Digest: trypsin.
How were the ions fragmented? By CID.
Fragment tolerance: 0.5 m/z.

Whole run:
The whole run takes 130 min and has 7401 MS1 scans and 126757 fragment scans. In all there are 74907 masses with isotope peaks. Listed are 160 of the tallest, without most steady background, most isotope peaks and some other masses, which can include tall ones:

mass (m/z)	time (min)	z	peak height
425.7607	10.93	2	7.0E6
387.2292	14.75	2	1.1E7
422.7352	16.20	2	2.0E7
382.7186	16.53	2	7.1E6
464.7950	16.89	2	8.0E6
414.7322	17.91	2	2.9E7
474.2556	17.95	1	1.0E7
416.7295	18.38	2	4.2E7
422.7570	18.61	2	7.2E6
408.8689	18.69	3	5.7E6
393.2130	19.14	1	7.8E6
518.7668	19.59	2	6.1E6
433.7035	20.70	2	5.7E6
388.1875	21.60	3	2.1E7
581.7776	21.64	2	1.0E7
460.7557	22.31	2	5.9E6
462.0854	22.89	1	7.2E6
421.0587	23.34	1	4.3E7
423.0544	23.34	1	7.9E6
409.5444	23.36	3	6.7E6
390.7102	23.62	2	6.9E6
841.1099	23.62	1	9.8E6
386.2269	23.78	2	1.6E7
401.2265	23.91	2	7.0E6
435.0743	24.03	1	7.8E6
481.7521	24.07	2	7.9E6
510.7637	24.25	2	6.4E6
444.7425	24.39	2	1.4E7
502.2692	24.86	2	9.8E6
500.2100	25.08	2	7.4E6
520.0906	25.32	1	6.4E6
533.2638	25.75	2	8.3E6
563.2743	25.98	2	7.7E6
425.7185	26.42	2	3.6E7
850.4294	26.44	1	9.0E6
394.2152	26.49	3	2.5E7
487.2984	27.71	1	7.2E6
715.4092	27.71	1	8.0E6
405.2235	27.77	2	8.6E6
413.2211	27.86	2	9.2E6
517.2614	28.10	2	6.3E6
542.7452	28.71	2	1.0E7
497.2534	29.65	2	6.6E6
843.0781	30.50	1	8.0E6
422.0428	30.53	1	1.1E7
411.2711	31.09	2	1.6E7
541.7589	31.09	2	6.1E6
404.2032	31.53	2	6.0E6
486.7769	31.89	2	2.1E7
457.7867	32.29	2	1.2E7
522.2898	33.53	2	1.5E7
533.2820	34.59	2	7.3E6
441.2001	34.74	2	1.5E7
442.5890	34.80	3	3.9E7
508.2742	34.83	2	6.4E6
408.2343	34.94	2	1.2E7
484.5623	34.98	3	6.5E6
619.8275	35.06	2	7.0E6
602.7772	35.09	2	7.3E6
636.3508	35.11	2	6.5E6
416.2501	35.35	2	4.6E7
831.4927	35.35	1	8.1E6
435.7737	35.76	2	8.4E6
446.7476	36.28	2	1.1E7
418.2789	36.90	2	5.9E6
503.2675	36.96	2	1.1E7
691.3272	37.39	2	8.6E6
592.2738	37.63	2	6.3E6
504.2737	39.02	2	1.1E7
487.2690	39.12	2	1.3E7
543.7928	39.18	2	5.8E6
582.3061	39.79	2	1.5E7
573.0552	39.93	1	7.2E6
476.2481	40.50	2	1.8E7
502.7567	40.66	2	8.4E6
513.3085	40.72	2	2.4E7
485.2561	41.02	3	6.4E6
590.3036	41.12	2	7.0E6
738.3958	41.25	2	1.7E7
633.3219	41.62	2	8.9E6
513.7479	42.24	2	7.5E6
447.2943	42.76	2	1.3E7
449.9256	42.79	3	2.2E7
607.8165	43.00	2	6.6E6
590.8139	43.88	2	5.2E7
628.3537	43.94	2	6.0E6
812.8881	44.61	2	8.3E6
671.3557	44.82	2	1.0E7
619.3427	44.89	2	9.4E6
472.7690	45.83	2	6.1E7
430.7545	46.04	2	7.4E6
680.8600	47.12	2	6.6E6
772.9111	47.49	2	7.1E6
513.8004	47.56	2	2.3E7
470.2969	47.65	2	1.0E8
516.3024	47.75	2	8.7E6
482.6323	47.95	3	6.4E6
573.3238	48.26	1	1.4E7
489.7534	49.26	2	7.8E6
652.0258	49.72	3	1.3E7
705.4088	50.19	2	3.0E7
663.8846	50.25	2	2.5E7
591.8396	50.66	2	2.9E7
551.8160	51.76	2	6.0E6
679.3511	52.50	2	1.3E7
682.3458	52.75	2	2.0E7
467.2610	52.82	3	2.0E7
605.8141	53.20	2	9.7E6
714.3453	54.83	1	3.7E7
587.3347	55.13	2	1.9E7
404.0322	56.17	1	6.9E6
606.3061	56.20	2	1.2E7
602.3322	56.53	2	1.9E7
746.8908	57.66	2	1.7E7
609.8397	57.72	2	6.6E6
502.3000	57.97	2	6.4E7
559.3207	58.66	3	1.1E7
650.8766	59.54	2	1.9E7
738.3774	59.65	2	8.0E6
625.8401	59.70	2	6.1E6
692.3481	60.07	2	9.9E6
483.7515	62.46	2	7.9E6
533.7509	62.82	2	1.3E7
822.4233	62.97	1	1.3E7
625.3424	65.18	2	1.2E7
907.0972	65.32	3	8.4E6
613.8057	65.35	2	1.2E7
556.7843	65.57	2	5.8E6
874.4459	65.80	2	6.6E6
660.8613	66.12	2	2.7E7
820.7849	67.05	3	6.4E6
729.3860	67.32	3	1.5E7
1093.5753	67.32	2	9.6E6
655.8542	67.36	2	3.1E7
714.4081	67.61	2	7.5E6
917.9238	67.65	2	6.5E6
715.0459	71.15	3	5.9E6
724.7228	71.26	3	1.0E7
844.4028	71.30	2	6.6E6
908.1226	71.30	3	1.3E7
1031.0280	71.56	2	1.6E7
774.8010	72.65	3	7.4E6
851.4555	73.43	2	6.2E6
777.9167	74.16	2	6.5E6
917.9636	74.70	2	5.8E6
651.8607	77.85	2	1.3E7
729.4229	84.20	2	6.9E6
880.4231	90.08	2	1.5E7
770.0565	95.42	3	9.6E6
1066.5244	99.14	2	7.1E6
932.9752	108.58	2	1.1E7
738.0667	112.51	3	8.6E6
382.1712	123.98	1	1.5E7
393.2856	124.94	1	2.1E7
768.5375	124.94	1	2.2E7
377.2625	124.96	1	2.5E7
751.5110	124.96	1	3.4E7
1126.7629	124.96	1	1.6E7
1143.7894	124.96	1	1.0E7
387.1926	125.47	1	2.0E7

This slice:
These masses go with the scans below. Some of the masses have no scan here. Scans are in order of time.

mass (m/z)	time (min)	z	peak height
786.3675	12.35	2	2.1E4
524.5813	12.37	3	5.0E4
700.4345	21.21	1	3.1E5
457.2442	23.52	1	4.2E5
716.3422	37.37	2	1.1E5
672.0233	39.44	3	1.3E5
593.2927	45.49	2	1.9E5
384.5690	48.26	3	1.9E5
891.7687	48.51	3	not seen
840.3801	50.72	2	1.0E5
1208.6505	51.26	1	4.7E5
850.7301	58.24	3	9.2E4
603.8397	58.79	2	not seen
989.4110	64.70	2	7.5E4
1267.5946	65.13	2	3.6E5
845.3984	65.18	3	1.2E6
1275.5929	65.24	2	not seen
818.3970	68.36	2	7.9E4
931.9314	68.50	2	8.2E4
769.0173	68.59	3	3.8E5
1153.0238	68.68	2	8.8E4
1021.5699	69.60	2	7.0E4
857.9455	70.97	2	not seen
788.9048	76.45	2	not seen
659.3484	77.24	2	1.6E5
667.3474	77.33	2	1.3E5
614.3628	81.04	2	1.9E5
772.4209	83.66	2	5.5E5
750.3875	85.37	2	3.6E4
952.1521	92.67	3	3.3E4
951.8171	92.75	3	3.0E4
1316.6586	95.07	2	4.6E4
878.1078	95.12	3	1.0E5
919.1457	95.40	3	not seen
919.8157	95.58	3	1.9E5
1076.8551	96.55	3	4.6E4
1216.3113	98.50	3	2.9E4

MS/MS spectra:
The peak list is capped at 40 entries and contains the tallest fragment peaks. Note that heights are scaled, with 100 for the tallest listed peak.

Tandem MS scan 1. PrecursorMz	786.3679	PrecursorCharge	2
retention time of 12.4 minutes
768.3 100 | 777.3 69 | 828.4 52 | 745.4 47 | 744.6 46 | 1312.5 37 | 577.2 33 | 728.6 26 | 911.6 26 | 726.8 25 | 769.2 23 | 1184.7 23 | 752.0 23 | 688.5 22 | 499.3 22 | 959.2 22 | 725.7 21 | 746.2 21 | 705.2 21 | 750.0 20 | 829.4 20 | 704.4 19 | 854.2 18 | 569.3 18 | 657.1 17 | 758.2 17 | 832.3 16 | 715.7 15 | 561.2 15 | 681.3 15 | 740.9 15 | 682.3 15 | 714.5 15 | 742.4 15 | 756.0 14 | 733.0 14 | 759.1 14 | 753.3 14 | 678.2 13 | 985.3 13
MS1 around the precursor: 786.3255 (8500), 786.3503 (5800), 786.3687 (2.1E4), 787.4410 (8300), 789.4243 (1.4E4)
Candidate: KDDEQQPTGGQKPSG
Estimated confidence: 0.90
Competing matches: -
Ion assignments:
y9 828.4
b6 744.6
b11 1184.7
b12 +K 1312.5
y5-NH3 499.3
y8-NH3 714.5
p-H2O++ 777.3
y9 M+1 829.4

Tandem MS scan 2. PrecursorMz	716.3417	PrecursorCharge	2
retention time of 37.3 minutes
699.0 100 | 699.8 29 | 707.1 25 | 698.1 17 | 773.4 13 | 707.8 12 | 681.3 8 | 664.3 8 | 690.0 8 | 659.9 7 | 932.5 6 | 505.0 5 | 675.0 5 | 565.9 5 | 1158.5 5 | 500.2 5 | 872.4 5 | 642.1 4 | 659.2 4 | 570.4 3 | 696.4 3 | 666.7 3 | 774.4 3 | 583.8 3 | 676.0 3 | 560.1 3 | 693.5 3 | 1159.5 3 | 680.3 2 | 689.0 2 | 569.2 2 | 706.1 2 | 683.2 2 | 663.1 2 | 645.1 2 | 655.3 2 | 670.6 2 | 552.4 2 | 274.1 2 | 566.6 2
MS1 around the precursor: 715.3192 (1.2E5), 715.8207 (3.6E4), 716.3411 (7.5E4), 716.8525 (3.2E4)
Candidate: IC[+57.0215]NGDVPETIEGK
Estimated confidence: 0.90
Competing matches: -
Ion assignments:
y7 773.4
y8 +V 872.4
y11 +NGD 1158.5
y12++ +C[+57.0215] 659.9
b2 +IC[+57.0215] 274.1
b5 +NGD 560.1
b6 +V 659.2
b6-NH3 642.1
p-H2O++ 707.1
y7 M+1 774.4
y11 M+1 1159.5

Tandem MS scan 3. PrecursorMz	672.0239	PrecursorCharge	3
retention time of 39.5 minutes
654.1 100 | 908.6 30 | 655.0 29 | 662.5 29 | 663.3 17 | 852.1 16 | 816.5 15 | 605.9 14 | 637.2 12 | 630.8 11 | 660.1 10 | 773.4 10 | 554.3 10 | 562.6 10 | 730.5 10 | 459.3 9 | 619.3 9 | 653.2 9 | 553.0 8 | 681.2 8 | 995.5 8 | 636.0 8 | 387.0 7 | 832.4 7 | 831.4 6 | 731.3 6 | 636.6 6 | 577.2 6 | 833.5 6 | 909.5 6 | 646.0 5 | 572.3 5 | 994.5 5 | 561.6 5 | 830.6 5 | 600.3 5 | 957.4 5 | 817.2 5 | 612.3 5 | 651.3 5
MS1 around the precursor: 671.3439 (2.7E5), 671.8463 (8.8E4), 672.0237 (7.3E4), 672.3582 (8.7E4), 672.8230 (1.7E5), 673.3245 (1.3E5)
Candidate: VVIAGDVSADKPALTSNSNR
Estimated confidence: 0.90
Competing matches: -
Ion assignments:
y5 577.2
y13++ 681.2
y14++ +V 730.5
y16++ +GD 816.5
y17++ +A 852.1
y18++ +I 908.6
b7 654.1
b13++ 612.3
y7-H2O 773.4
b7 M+1 655.0

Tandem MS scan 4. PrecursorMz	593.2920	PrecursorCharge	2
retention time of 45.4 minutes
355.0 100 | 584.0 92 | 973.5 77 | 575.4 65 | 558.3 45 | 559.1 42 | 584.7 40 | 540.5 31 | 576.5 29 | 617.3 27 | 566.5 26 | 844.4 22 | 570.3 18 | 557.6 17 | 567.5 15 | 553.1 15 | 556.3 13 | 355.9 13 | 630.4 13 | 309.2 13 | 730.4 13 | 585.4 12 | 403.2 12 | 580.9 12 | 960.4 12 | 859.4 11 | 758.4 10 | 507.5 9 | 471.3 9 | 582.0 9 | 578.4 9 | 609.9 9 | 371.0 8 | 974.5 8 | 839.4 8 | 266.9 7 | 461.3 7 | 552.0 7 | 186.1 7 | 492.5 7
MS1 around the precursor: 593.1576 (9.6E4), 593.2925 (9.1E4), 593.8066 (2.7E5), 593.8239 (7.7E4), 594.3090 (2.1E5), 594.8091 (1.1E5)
Candidate: GPATTFDFTTK
Estimated confidence: 0.90
Competing matches: -
Ion assignments:
y6 758.4
y7 +T 859.4
y8 +T 960.4
b6 575.4
b4-H2O 309.2
p-H2O++ 584.0
b6 M+1 576.5

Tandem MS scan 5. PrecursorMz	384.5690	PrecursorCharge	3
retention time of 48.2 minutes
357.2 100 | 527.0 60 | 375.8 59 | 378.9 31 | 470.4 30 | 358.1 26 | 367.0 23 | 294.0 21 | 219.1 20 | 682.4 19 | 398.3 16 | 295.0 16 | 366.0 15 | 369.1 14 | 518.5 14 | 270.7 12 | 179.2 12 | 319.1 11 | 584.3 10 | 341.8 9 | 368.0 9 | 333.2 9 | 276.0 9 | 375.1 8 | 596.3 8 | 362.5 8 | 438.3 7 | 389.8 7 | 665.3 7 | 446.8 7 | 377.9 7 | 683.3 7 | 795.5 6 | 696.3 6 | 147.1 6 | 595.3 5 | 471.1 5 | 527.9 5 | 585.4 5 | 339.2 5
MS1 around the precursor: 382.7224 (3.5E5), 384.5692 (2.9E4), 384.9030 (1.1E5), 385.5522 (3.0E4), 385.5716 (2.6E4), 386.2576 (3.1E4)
Candidate: VLHFANLPIK
Estimated confidence: 0.99
Competing matches: -
Ion assignments:
y1 +K 147.1
y3 +PI 357.2
y3++ 179.2
y5 +NL 584.3
y9++ 527.0
b6 682.4
b6++ 341.8
b7 +L 795.5
b7++ 398.3
b8++ +P 446.8
y3-H2O 339.2
b6-NH3 665.3
y4 or y8++ 470.4
p-H2O+++ 378.9
y3 M+1 358.1
y5 M+1 585.4
b6 M+1 683.3

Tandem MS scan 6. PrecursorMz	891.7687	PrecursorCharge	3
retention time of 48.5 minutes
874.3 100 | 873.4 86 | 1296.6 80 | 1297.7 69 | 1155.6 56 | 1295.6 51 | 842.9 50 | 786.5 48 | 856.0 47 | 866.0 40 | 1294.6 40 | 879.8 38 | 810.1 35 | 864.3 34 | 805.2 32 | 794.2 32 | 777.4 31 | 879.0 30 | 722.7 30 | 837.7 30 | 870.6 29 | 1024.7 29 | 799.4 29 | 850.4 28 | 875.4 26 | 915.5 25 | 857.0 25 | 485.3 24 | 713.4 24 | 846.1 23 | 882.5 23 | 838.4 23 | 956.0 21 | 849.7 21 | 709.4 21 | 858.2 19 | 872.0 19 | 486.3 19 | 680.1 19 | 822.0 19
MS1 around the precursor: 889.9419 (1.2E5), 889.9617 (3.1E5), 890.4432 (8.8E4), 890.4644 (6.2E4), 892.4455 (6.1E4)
Candidate: FINSYHSLEHNTQGEPDSVVSLAK isolated at M+1
Estimated confidence: 0.70
Competing matches: another sequence or form [0.30]
Ion assignments:
y9 915.5
y16++ 856.0
y18++ +SL 956.0
y19++ +H 1024.7
b13++ 786.5
b15++ +GE 879.8
b15-H2O++ 870.6
y14++ or b12++ 722.7
b23+++ or y23+++ 842.9

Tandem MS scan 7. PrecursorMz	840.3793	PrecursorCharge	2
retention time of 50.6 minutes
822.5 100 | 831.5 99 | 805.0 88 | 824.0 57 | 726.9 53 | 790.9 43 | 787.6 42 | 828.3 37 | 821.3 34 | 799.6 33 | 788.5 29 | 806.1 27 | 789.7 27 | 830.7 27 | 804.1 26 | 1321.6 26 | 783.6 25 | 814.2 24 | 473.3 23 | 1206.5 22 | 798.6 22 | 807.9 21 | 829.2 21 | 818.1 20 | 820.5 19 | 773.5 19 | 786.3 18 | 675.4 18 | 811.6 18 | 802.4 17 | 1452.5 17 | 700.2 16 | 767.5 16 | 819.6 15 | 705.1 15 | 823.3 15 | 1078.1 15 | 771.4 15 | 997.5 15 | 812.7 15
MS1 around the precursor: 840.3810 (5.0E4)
Candidate: NIMDNC[+57.0215]QENAMVLK
Estimated confidence: 0.90
Competing matches: -
Ion assignments:
y6 675.4
y10 1206.5
y12 +MD 1452.5
y12++ 726.9
y13++ +I 783.6
y4-NH3 473.3
y11 or b11 1321.6
p-H2O++ 831.5

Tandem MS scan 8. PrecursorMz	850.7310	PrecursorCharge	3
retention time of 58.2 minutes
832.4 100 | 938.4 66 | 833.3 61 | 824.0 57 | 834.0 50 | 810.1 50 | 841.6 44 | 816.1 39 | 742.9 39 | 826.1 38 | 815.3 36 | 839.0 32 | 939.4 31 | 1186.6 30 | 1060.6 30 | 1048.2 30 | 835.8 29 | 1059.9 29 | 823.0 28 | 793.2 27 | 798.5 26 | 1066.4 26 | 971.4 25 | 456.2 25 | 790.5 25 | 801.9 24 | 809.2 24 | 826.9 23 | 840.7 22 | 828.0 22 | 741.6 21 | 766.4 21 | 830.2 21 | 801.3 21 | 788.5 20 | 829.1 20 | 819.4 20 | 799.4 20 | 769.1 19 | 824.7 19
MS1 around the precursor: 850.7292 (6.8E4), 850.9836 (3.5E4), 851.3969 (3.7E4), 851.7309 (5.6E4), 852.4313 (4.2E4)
Candidate: AGDSTPEELANATQVQGDYM[+15.9949]PIAR
Estimated confidence: 0.90
Competing matches: -
Ion assignments:
y4 456.2
y6 +YM[+15.9949] 766.4
y8 +GD 938.4
y9 +Q 1066.4
y14++ 790.5
y15++ +A 826.1
y19++ 1059.9
b10 971.4
b15++ 742.9
b17++ +QG 835.8
b20++ +DYM[+15.9949] 1048.2
y8 M+1 939.4

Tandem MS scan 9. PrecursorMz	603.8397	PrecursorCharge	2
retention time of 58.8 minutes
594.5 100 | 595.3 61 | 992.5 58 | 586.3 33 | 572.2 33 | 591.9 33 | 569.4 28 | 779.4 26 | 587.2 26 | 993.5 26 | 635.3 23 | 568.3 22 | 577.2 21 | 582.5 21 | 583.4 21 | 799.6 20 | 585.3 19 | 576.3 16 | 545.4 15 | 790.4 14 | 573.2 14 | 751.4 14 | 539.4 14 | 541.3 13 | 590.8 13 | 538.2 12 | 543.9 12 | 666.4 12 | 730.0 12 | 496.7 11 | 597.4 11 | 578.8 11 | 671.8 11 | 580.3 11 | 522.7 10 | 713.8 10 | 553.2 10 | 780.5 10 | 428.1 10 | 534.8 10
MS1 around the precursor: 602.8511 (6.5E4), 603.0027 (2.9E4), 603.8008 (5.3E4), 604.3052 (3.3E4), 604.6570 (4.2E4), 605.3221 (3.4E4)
Candidate: TINVIQDLYK
Estimated confidence: 0.99
Competing matches: -
Ion assignments:
y4 538.2
y5 +Q 666.4
y6 +I 779.4
y8 +NV 992.5
y8++ 496.7
b4 428.1
b5 +I 541.3
p-H2O++ 594.5
y6 M+1 780.5
y8 M+1 993.5

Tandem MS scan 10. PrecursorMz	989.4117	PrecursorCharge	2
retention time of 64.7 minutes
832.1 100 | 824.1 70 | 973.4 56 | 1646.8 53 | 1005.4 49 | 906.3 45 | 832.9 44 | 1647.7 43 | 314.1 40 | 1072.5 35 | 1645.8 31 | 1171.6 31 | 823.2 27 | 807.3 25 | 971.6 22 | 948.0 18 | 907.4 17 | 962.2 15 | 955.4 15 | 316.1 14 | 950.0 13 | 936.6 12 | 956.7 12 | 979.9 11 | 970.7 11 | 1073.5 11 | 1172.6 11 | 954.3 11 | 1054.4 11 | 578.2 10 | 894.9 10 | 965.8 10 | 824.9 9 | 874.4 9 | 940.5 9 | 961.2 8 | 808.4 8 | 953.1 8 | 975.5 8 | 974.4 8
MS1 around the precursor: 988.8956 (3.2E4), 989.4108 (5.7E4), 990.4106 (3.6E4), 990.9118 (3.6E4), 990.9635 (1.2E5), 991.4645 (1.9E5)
Candidate: SGDVDGDDLVVVDNPC[+57.0215]AC[+57.0215]A
Estimated confidence: 0.90
Competing matches: -
Ion assignments:
y5 578.2
y7 +DN 807.3
y8 +V 906.3
y9 +V 1005.4
b9 874.4
b10 +V 973.4
b11 +V 1072.5
b12 +V 1171.6
b10-H2O 955.4
b11-H2O 1054.4
y7 M+1 808.4
y8 M+1 907.4
b10 M+1 974.4
b11 M+1 1073.5
b12 M+1 1172.6

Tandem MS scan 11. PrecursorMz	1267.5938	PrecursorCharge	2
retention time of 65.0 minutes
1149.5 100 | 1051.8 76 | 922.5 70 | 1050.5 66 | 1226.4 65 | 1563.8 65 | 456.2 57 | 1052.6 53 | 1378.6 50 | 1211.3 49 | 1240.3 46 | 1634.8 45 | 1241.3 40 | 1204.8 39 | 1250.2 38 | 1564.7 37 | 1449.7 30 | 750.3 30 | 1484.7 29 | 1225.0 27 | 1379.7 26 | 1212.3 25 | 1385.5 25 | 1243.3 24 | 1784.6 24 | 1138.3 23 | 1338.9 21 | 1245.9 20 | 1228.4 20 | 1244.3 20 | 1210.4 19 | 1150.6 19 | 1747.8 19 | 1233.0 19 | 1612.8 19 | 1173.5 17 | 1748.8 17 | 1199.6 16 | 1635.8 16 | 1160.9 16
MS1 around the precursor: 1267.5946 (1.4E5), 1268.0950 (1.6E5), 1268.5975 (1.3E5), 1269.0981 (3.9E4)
Relative to scan 8, the neutral mass is about 16.00 Da lighter. Recurring here: scan 8's y4. Shifted by that mass, divided by the ion's charge: scan 8's y6 to 750.3, y8 to 922.5, y9 to 1050.5, y19++ to 1051.8.
Candidate: AGDSTPEELANATQVQGDYMPIAR
Estimated confidence: 0.90
Competing matches: -
Ion assignments:
y4 456.2
y6 +YM 750.3
y8 +GD 922.5
y9 +Q 1050.5
y10 +V 1149.5
y12 +TQ 1378.6
y13 +A 1449.7
y14 +N 1563.8
y15 +A 1634.8
y16 +L 1747.8
y19++ +PEE 1051.8
b14 1385.5
b15 +V 1484.7
b16 +Q 1612.8
y10 M+1 1150.6
y12 M+1 1379.7
y14 M+1 1564.7
y15 M+1 1635.8
y16 M+1 1748.8

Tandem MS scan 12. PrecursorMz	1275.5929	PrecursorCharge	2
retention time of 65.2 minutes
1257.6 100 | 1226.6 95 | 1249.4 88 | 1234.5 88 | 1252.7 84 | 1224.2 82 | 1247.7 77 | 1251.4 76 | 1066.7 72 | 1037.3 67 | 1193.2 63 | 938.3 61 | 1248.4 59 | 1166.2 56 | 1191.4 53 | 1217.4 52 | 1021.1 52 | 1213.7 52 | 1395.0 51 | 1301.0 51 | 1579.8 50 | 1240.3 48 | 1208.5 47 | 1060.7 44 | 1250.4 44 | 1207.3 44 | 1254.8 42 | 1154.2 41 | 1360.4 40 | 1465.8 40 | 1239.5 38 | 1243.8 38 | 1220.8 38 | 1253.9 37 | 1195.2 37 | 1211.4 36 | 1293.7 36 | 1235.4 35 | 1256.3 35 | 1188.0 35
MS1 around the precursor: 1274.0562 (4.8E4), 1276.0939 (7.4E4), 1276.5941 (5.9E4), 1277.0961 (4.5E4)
Against scan 11, this peptide measures about 16.00 Da heavier. Moved by the same mass: scan 11's y8 to 938.3, y9 to 1066.7, y13 to 1465.8, y14 to 1579.8.
Candidate: AGDSTPEELANATQVQGDYM[+15.9949]PIAR
Estimated confidence: 0.90
Competing matches: -
Ion assignments:
y8 938.3
y9 +Q 1066.7
y11 +QV 1293.7
y13 +AT 1465.8
y14 +N 1579.8
y21++ 1154.2
y23++ +GD 1240.3
b13 1257.6

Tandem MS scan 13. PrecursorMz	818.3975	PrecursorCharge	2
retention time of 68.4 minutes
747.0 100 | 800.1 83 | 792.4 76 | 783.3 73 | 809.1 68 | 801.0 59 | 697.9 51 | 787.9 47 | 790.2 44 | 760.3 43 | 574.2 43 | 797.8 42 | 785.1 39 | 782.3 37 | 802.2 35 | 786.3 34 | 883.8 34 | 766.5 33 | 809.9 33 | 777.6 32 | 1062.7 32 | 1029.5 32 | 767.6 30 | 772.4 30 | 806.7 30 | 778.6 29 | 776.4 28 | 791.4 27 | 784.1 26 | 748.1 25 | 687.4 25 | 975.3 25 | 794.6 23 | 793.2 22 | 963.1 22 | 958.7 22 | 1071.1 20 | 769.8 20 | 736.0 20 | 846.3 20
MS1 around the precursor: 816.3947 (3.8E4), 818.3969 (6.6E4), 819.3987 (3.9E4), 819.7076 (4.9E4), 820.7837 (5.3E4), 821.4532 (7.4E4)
Candidate: GSDM[+15.9949]SLQDIVAQDIK
Estimated confidence: 0.55
Competing matches: another sequence or form [0.45]
Ion assignments:
y5 574.2
y9 1029.5
p-H2O++ 809.1

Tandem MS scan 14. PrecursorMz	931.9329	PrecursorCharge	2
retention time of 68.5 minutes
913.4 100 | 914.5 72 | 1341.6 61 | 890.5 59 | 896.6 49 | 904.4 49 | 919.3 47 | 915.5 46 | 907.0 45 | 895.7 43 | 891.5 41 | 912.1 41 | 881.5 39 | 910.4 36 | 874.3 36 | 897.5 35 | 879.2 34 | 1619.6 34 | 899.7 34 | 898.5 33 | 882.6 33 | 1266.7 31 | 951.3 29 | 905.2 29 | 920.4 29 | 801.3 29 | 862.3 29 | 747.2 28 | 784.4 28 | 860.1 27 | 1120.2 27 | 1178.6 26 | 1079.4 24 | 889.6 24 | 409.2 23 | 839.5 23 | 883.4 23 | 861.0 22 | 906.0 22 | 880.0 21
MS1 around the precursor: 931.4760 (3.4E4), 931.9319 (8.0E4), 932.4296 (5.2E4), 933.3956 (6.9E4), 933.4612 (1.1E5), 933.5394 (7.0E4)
Candidate: NFFIYVQNYDEADPK
Estimated confidence: 0.99
Competing matches: -
Ion assignments:
y8 951.3
y9 +Q 1079.4
y10 +V 1178.6
y11 +Y 1341.6
y13++ +FI 801.3
b3 +NFF 409.2
b6 +IYV 784.4
b13 1619.6

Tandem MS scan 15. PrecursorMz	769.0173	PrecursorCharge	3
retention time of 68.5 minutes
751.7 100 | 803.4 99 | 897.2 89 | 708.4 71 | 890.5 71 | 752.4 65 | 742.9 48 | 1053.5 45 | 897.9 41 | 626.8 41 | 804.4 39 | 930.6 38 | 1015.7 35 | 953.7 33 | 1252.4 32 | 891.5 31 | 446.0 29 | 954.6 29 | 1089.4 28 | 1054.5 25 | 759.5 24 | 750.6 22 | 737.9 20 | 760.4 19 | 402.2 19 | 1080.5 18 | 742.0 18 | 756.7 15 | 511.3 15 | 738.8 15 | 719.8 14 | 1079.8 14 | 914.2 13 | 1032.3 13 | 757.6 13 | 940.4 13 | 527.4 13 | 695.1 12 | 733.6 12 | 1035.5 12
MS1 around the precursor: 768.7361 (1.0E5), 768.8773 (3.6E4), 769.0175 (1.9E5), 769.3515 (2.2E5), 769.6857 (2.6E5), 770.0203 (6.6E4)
Candidate: KDDDLDEEEYYSPFLGIEK
Estimated confidence: 0.90
Competing matches: -
Ion assignments:
y7 803.4
y7++ 402.2
y8 +S 890.5
y9 +Y 1053.5
y9++ 527.4
y12++ +EEY 737.9
b9 1089.4
b10 +Y 1252.4
b10++ 626.8
b11++ +Y 708.4
b12++ +S 751.7
b15++ +PFL 930.6
b17++ +GI 1015.7
y9-H2O 1035.5
b12-H2O++ 742.9
y7 M+1 804.4
y8 M+1 891.5
y9 M+1 1054.5

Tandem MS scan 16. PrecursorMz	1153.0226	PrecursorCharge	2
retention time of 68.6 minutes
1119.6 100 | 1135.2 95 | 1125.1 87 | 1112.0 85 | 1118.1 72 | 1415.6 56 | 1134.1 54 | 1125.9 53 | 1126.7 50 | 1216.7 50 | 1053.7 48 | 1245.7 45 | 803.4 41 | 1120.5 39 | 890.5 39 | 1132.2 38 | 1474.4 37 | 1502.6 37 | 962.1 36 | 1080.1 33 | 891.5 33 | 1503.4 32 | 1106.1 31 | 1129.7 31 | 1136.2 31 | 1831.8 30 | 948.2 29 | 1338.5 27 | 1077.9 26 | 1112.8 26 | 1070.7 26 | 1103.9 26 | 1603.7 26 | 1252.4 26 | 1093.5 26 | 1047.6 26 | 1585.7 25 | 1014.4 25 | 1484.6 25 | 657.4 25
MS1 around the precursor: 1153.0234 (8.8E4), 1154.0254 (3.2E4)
Same neutral mass as scan 15, in a different charge state and at about the same time. Shared peaks include scan 15's b10, y7, y8 and y9.
Candidate: KDDDLDEEEYYSPFLGIEK
Estimated confidence: 0.90
Competing matches: -
Ion assignments:
y7 803.4
y8 +S 890.5
y9 +Y 1053.7
y10 +Y 1216.7
y13 +EEE 1603.7
y15 +LD 1831.8
b10 1252.4
b11 +Y 1415.6
b12 +S 1502.6
y13-H2O 1585.7
b12-H2O 1484.6
b18++ or y18-H2O++ 1080.1

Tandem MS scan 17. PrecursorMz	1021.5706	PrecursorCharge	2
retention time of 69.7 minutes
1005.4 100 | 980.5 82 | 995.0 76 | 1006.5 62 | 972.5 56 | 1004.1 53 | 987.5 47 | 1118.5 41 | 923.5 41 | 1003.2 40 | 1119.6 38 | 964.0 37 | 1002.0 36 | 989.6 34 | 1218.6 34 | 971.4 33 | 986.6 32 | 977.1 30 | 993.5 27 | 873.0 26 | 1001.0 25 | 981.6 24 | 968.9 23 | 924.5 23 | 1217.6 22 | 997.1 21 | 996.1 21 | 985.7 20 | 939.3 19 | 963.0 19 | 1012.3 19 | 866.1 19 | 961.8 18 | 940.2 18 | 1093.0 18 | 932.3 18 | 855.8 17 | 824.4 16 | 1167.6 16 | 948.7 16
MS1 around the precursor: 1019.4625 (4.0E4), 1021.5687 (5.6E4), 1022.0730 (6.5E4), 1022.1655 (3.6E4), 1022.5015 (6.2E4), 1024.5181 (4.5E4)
Candidate: LPSVNEAIVIPTQVNYVGK isolated at M+1
Estimated confidence: 0.40
Competing matches: another sequence or form [0.60]
Ion assignments:
y9 1005.4
y10 +I 1118.5
y11 +V 1217.6
b8 824.4
b9 +V 923.5
p-H2O++ 1012.3
b9 M+1 924.5
y9 M+1 1006.5

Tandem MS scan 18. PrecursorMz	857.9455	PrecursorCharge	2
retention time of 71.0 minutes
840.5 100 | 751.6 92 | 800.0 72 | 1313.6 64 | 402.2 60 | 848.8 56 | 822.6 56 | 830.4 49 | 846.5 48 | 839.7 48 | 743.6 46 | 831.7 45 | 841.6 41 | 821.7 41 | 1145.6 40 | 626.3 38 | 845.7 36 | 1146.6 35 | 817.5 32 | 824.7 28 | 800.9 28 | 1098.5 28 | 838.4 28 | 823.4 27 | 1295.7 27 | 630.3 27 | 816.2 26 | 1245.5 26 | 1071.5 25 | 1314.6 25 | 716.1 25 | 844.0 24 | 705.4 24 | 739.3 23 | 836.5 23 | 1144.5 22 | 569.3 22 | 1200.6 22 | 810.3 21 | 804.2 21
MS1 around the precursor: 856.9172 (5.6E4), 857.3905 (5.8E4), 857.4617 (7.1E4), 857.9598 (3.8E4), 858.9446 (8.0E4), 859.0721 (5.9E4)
Candidate: SGVILFEETLYQSTK
Estimated confidence: 0.75
Competing matches: another sequence or form [0.25]
Ion assignments:
y5 626.3
y6 +L 739.3
y7 +T 840.5
y9 +EE 1098.5
y10 +F 1245.5
b10-H2O 1071.5
p-H2O++ 848.8
y7 M+1 841.6

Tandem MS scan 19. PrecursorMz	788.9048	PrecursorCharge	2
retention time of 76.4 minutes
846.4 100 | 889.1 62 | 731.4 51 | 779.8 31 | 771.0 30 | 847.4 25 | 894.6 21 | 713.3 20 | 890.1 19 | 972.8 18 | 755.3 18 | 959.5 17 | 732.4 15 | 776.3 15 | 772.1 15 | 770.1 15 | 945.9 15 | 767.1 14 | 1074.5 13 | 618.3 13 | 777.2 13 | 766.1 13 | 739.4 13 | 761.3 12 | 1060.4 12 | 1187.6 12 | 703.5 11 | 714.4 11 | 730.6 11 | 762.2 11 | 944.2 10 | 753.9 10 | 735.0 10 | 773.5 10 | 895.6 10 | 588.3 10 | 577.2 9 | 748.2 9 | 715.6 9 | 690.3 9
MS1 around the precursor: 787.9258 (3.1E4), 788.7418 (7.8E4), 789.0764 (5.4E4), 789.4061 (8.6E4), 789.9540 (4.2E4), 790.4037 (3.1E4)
Candidate: FLELDIPMENLSR
Estimated confidence: 0.99
Competing matches: -
Ion assignments:
y7 846.4
y9 +DI 1074.5
y10 +L 1187.6
b6 731.4
b6-H2O 713.3
y5 or b5 618.3
y8 or b8 959.5
p-H2O++ 779.8
b6-H2O M+1 714.4
y7 M+1 847.4

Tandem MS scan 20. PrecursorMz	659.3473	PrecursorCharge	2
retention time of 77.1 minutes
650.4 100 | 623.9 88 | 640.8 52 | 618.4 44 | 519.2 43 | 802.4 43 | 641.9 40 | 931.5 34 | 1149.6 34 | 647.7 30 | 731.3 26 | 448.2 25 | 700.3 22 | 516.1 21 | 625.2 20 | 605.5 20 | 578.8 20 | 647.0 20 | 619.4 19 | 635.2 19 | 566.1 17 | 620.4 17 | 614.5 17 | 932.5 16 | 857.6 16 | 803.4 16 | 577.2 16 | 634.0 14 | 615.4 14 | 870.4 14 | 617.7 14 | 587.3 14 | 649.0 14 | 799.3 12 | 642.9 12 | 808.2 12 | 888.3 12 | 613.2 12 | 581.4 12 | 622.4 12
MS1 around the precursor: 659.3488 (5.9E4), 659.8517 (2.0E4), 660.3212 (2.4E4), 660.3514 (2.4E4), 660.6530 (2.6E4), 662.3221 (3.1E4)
Candidate: APSMEALVAGMLK
Estimated confidence: 0.99
Competing matches: -
Ion assignments:
y4 448.2
y5 +A 519.2
y6 +V 618.4
y7 +L 731.3
y8 +A 802.4
y9 +E 931.5
y11 +SM 1149.6
y12++ +P 623.9
b5 516.1
b6 +A 587.3
b7 +L 700.3
b8 +V 799.3
b9 +A 870.4
p-H2O++ 650.4
y6 M+1 619.4
y8 M+1 803.4
y9 M+1 932.5

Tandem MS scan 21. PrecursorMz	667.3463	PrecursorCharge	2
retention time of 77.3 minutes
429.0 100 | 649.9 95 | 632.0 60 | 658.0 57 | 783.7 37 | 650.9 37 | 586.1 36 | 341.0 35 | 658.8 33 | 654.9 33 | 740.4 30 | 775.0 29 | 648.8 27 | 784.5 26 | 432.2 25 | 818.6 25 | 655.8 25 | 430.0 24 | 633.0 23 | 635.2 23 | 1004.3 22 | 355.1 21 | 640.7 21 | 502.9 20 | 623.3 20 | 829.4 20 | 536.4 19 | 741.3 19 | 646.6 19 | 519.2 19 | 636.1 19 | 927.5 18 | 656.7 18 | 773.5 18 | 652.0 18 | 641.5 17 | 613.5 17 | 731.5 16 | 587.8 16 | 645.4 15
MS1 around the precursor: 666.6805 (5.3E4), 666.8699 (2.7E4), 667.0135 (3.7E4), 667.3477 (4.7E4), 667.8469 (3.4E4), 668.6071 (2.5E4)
Compared with scan 20, this peptide measures about 16.00 Da heavier. The peaks in common include scan 20's y5 and y7. Moved by the same mass, divided by the ion's charge: scan 20's y12++ to 632.0.
Candidate: APSM[+15.9949]EALVAGMLK
Estimated confidence: 0.85
Competing matches: another sequence or form [0.15]
Ion assignments:
y5 519.2
y7 +LV 731.5
y12++ 632.0
p-H2O++ 658.0

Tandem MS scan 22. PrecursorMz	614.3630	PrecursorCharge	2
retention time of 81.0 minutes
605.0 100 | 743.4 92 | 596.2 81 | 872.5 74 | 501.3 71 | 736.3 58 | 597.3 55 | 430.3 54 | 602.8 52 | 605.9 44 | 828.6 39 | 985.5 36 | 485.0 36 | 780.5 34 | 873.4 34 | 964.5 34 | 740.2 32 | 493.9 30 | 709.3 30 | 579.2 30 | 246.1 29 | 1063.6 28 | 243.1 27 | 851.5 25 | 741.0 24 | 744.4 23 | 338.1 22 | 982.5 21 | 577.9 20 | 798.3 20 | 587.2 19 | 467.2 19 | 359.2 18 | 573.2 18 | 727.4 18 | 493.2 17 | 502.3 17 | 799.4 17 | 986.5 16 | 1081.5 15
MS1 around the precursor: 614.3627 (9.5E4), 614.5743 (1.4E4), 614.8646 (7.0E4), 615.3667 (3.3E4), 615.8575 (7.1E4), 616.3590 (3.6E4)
Candidate: ELLEEIAAIVK
Estimated confidence: 0.99
Competing matches: -
Ion assignments:
y2 +VK 246.1
y3 +I 359.2
y4 +A 430.3
y5 +A 501.3
y7 +EI 743.4
y8 +E 872.5
y9 +L 985.5
y9++ 493.2
b2 +EL 243.1
b6 727.4
b7 +A 798.3
b9 +AI 982.5
b10 +V 1081.5
b3-H2O 338.1
b4-H2O 467.2
b5-H2O 596.2
b6-H2O 709.3
b8-H2O 851.5
b9-H2O 964.5
b10-H2O 1063.6
p-H2O++ 605.0
y5 M+1 502.3
y7 M+1 744.4
y8 M+1 873.4
y9 M+1 986.5

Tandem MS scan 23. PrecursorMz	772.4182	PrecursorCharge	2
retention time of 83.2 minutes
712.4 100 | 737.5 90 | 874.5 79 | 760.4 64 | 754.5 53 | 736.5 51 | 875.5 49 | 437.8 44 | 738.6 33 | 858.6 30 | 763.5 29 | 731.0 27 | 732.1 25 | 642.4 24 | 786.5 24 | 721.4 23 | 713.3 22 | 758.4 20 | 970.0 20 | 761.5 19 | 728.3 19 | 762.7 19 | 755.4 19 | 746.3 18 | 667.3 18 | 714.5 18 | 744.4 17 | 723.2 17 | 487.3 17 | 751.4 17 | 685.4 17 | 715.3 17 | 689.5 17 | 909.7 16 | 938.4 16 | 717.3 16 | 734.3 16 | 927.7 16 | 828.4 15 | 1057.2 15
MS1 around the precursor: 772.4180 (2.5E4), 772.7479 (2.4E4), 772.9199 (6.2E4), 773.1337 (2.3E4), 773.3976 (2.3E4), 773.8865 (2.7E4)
Candidate: SNQDELASVLNLLK
Estimated confidence: 0.60
Competing matches: another sequence or form [0.40]
Ion assignments:
y4 487.3
y7 +SVL 786.5
b7 758.4
b8-NH3 828.4
p-H2O++ 763.5

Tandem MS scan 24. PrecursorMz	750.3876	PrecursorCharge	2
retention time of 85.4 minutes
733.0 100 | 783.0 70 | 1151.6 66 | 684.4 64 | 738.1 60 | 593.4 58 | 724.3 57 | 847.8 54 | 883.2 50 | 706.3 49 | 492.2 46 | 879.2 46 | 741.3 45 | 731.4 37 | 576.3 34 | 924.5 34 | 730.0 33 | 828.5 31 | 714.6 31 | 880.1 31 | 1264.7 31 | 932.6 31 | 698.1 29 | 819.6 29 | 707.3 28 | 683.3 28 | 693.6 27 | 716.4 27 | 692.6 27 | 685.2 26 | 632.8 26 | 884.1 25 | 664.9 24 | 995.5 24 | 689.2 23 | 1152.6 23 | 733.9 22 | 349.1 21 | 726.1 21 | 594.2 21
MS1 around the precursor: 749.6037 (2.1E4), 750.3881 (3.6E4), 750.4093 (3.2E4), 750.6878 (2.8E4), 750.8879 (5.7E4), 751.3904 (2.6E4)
Candidate: DLFHAVQIAGVLGC[+57.0215]
Estimated confidence: 0.99
Competing matches: -
Ion assignments:
y3 +LGC[+57.0215] 349.1
y6 +AGV 576.3
y7 +I 689.2
b6 683.3
b8 +QI 924.5
b9 +A 995.5
b11 +GV 1151.6
b12 +L 1264.7
p-H2O++ 741.3
b11 M+1 1152.6

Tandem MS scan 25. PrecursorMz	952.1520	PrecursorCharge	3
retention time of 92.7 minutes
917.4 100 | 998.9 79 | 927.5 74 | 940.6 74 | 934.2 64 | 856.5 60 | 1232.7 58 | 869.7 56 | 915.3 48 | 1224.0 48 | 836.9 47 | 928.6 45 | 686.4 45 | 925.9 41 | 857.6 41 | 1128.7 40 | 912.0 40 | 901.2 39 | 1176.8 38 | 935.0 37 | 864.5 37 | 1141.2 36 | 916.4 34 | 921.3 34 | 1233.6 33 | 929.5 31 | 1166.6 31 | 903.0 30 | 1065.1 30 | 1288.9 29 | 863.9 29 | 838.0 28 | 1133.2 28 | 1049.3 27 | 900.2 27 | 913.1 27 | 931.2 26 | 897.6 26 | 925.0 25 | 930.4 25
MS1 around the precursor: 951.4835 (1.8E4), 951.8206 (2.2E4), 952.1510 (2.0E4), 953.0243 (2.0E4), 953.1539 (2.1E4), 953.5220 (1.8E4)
Candidate: KAPYEDSSGIFWDNDSLAGLLALELK isolated at M+2
Estimated confidence: 0.60
Competing matches: another sequence or form [0.40]
Ion assignments:
y6 686.4
y8 +GL 856.5
y9 +A 927.5
y16++ 903.0
b18++ 998.9
b23++ 1232.7
y8 M+1 857.6
y9 M+1 928.6

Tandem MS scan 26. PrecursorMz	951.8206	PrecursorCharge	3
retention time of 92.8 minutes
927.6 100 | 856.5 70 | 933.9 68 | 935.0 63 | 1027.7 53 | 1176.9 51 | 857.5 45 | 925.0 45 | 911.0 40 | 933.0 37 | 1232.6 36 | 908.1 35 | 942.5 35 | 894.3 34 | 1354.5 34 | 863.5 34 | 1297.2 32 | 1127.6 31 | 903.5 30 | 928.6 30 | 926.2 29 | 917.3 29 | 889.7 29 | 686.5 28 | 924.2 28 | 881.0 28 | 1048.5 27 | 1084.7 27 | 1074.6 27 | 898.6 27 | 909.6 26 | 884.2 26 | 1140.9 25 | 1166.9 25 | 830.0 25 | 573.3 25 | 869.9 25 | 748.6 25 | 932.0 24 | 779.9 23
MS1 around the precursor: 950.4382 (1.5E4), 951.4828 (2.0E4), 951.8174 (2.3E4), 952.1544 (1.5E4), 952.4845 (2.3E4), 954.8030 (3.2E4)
Candidate: KAPYEDSSGIFWDNDSLAGLLALELK isolated at M+1
Estimated confidence: 0.85
Competing matches: another sequence or form [0.15]
Ion assignments:
y5 573.3
y6 +L 686.5
y8 +GL 856.5
y9 +A 927.6
y11 +SL 1127.6
b10 1048.5
b13++ +FWD 748.6
b15++ +ND 863.5
b19++ 1027.7
b21++ +LL 1140.9
b23++ +AL 1232.6
b24++ +E 1297.2
y9-H2O 909.6
b9-H2O 917.3
y8 M+1 857.5
y9 M+1 928.6

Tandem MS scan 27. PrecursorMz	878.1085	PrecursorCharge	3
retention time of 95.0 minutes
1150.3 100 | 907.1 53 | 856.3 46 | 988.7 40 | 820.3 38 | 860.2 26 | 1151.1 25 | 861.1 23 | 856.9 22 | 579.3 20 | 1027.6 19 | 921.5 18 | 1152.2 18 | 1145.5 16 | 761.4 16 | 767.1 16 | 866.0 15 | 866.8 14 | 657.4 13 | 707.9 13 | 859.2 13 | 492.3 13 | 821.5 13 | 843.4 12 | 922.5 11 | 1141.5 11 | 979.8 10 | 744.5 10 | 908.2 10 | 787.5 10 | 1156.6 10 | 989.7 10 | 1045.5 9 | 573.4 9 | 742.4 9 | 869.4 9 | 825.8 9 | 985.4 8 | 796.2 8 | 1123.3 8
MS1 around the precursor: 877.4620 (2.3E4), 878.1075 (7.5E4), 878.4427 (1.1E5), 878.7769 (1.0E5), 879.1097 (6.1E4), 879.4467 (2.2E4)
Candidate: DFAPIIYTPTVGLVC[+57.0215]ENYSGLFR
Estimated confidence: 0.99
Competing matches: -
Ion assignments:
y4 492.3
y5 +S 579.3
y6 +Y 742.4
y8 +EN 985.4
y9 +C[+57.0215] 1145.5
y9++ 573.4
y12++ +GLV 707.9
y16++ 907.1
y17++ +Y 988.7
y20++ +PII 1150.3
b6 657.4
b7 +Y 820.3
b8 +T 921.5
b14++ 744.5
b18++ 1027.6
y7 or y15++ 856.3
b7 M+1 821.5
b8 M+1 922.5

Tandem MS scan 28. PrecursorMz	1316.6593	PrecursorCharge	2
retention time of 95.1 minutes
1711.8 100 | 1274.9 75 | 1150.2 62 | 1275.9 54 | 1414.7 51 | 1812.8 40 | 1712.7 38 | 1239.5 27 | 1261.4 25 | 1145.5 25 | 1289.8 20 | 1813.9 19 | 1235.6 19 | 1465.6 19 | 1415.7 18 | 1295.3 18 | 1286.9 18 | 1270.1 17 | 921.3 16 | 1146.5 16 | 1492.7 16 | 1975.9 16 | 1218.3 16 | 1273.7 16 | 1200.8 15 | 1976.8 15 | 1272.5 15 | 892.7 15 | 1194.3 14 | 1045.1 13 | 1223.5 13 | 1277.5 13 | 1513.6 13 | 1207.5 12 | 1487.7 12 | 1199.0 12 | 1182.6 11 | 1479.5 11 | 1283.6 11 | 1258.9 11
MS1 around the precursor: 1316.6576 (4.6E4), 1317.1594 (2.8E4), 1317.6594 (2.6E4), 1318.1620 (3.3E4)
Same neutral mass as scan 27, in a different charge state and at about the same time. Recurring here: scan 27's b8, y9 and y20++.
Candidate: DFAPIIYTPTVGLVC[+57.0215]ENYSGLFR
Estimated confidence: 0.90
Competing matches: -
Ion assignments:
y9 1145.5
y12 +GLV 1414.7
y13 +V 1513.6
y15 +PT 1711.8
y16 +T 1812.8
y17 +Y 1975.9
y18++ +I 1045.1
y20++ +PI 1150.2
b8 921.3
b14 1487.7
y9 M+1 1146.5
y12 M+1 1415.7
y15 M+1 1712.7
y16 M+1 1813.9
y17 M+1 1976.8

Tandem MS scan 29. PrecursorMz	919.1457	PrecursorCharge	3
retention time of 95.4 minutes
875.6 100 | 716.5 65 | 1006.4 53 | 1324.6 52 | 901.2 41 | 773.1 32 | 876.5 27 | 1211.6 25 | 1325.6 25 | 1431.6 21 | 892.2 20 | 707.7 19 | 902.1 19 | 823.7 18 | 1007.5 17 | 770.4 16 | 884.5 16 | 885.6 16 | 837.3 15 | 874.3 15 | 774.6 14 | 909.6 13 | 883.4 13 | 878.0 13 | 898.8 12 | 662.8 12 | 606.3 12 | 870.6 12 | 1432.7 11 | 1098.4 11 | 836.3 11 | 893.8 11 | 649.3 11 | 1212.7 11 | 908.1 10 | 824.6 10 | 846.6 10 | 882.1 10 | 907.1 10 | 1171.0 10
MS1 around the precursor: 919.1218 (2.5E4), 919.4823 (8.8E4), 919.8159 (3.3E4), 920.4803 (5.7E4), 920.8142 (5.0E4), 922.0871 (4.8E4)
Candidate: VGAEANLEQWLLPTNLPFITTGENK
Estimated confidence: 0.90
Competing matches: -
Ion assignments:
y6 649.3
y9 +PFI 1006.4
y13 1431.6
y13++ 716.5
y14++ +L 773.1
b10 1098.4
b11 +L 1211.6
b12 +L 1324.6
b12++ 662.8
b16++ 875.6
y9 M+1 1007.5
b11 M+1 1212.7
b12 M+1 1325.6
y13 M+1 1432.7

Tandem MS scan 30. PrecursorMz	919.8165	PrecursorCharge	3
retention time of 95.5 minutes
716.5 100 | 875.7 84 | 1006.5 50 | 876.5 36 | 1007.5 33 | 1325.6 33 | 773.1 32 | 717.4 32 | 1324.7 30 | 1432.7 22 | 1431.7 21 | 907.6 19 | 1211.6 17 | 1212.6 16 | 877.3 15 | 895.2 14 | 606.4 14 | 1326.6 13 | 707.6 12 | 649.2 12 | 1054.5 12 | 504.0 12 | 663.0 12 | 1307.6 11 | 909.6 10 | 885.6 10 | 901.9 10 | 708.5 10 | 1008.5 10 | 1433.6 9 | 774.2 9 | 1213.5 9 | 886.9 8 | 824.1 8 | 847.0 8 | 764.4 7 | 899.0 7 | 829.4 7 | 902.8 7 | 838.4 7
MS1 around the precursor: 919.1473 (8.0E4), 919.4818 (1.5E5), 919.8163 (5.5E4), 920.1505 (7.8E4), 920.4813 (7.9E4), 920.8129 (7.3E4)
Candidate: VGAEANLEQWLLPTNLPFITTGENK isolated at M+2
Estimated confidence: 0.90
Competing matches: -
Ion assignments:
y6 649.2
y8 +FI 909.6
y9 +P 1006.5
y9++ 504.0
y13 1431.7
y13++ 716.5
y14++ +L 773.1
y15++ +L 829.4
b11 1211.6
b11++ 606.4
b12 +L 1324.7
b12++ 663.0
b16++ 875.7
b19++ +PFI 1054.5
y13-H2O++ 707.6
b12-NH3 1307.6
y9 M+1 1007.5
b11 M+1 1212.6
y13 M+1 1432.7

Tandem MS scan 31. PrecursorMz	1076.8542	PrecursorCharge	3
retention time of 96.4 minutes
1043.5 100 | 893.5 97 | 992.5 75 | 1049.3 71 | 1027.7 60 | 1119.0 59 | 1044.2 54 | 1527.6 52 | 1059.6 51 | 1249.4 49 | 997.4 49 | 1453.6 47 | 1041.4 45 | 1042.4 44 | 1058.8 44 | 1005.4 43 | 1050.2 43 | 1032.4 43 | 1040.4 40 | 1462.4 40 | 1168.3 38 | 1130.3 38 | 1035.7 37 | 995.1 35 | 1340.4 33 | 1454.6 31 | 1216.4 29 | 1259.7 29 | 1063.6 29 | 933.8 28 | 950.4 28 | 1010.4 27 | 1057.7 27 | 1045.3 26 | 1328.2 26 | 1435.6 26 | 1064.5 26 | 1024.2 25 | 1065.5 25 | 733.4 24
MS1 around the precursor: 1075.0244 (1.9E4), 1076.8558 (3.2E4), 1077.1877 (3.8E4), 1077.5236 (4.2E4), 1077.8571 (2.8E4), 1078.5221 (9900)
Candidate: IGVPANEEC[+57.0215]C[+57.0215]PLLGGLADLDAAVC[+57.0215]LC[+57.0215]TAIR
Estimated confidence: 0.90
Competing matches: -
Ion assignments:
y6 733.4
y7 +C[+57.0215] 893.5
y8 +V 992.5
y9 +A 1063.6
y11 +DA 1249.4
b12 1340.4
b13 +L 1453.6
b18++ 933.8
b22++ 1119.0
b23++ +V 1168.3
b29++ 1527.6
b10 or y21++ 1130.3
b27++ or b13-H2O 1435.6
b13 M+1 1454.6

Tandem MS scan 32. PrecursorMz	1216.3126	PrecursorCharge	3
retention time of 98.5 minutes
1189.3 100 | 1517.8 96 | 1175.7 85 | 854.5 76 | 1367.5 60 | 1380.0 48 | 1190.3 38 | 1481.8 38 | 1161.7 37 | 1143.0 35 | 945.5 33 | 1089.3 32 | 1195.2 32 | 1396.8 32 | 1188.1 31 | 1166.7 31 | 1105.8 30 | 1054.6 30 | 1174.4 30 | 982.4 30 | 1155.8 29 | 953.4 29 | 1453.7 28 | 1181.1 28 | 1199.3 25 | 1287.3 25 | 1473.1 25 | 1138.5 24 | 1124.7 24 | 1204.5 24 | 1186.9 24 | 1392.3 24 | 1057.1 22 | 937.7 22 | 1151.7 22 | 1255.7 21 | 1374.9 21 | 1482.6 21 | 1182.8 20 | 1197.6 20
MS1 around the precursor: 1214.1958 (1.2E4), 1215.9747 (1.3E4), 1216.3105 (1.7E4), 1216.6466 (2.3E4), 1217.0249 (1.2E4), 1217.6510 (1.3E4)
Candidate: SLIEAVADNC[+57.0215]PEAFIHIISNPVNSTVPIAAEILK isolated at M+1
Estimated confidence: 0.90
Competing matches: -
Ion assignments:
y8 854.5
y9 +V 953.4
y10 +T 1054.6
y12 +NS 1255.7
y22++ 1174.4
y24++ +PE 1287.3
y25++ +C[+57.0215] 1367.5
y27++ +DN 1481.8
b26++ 1396.8
y11-NH3 1124.7

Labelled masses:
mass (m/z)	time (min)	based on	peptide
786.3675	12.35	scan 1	KDDEQQPTGGQKPSG
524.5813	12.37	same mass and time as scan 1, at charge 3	KDDEQQPTGGQKPSG
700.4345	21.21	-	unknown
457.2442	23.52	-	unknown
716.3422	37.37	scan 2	IC[+57.0215]NGDVPETIEGK
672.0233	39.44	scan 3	VVIAGDVSADKPALTSNSNR
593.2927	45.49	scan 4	GPATTFDFTTK
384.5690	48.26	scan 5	VLHFANLPIK
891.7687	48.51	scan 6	FINSYHSLEHNTQGEPDSVVSLAK isolated at M+1 (uncertain)
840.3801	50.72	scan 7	NIMDNC[+57.0215]QENAMVLK
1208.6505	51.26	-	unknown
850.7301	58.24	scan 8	AGDSTPEELANATQVQGDYM[+15.9949]PIAR
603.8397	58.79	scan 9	TINVIQDLYK
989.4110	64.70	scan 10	SGDVDGDDLVVVDNPC[+57.0215]AC[+57.0215]A
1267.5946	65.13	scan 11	AGDSTPEELANATQVQGDYMPIAR
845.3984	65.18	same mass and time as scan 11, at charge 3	AGDSTPEELANATQVQGDYMPIAR
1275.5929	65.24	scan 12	AGDSTPEELANATQVQGDYM[+15.9949]PIAR
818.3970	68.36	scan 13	GSDM[+15.9949]SLQDIVAQDIK (uncertain)
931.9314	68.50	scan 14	NFFIYVQNYDEADPK
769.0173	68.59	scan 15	KDDDLDEEEYYSPFLGIEK
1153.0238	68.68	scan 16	KDDDLDEEEYYSPFLGIEK
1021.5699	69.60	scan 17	LPSVNEAIVIPTQVNYVGK isolated at M+1 (only a guess)
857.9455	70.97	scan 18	SGVILFEETLYQSTK (uncertain)
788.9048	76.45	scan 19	FLELDIPMENLSR
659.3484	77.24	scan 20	APSMEALVAGMLK
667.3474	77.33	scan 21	APSM[+15.9949]EALVAGMLK
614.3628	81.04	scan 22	ELLEEIAAIVK
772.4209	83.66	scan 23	SNQDELASVLNLLK (uncertain)
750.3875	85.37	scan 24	DLFHAVQIAGVLGC[+57.0215]
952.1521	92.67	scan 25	KAPYEDSSGIFWDNDSLAGLLALELK isolated at M+2 (uncertain)
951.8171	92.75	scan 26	KAPYEDSSGIFWDNDSLAGLLALELK isolated at M+1
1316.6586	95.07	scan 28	DFAPIIYTPTVGLVC[+57.0215]ENYSGLFR
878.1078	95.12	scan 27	DFAPIIYTPTVGLVC[+57.0215]ENYSGLFR
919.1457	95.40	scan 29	VGAEANLEQWLLPTNLPFITTGENK
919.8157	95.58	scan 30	VGAEANLEQWLLPTNLPFITTGENK isolated at M+2
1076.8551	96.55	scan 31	IGVPANEEC[+57.0215]C[+57.0215]PLLGGLADLDAAVC[+57.0215]LC[+57.0215]TAIR
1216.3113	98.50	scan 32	SLIEAVADNC[+57.0215]PEAFIHIISNPVNSTVPIAAEILK isolated at M+1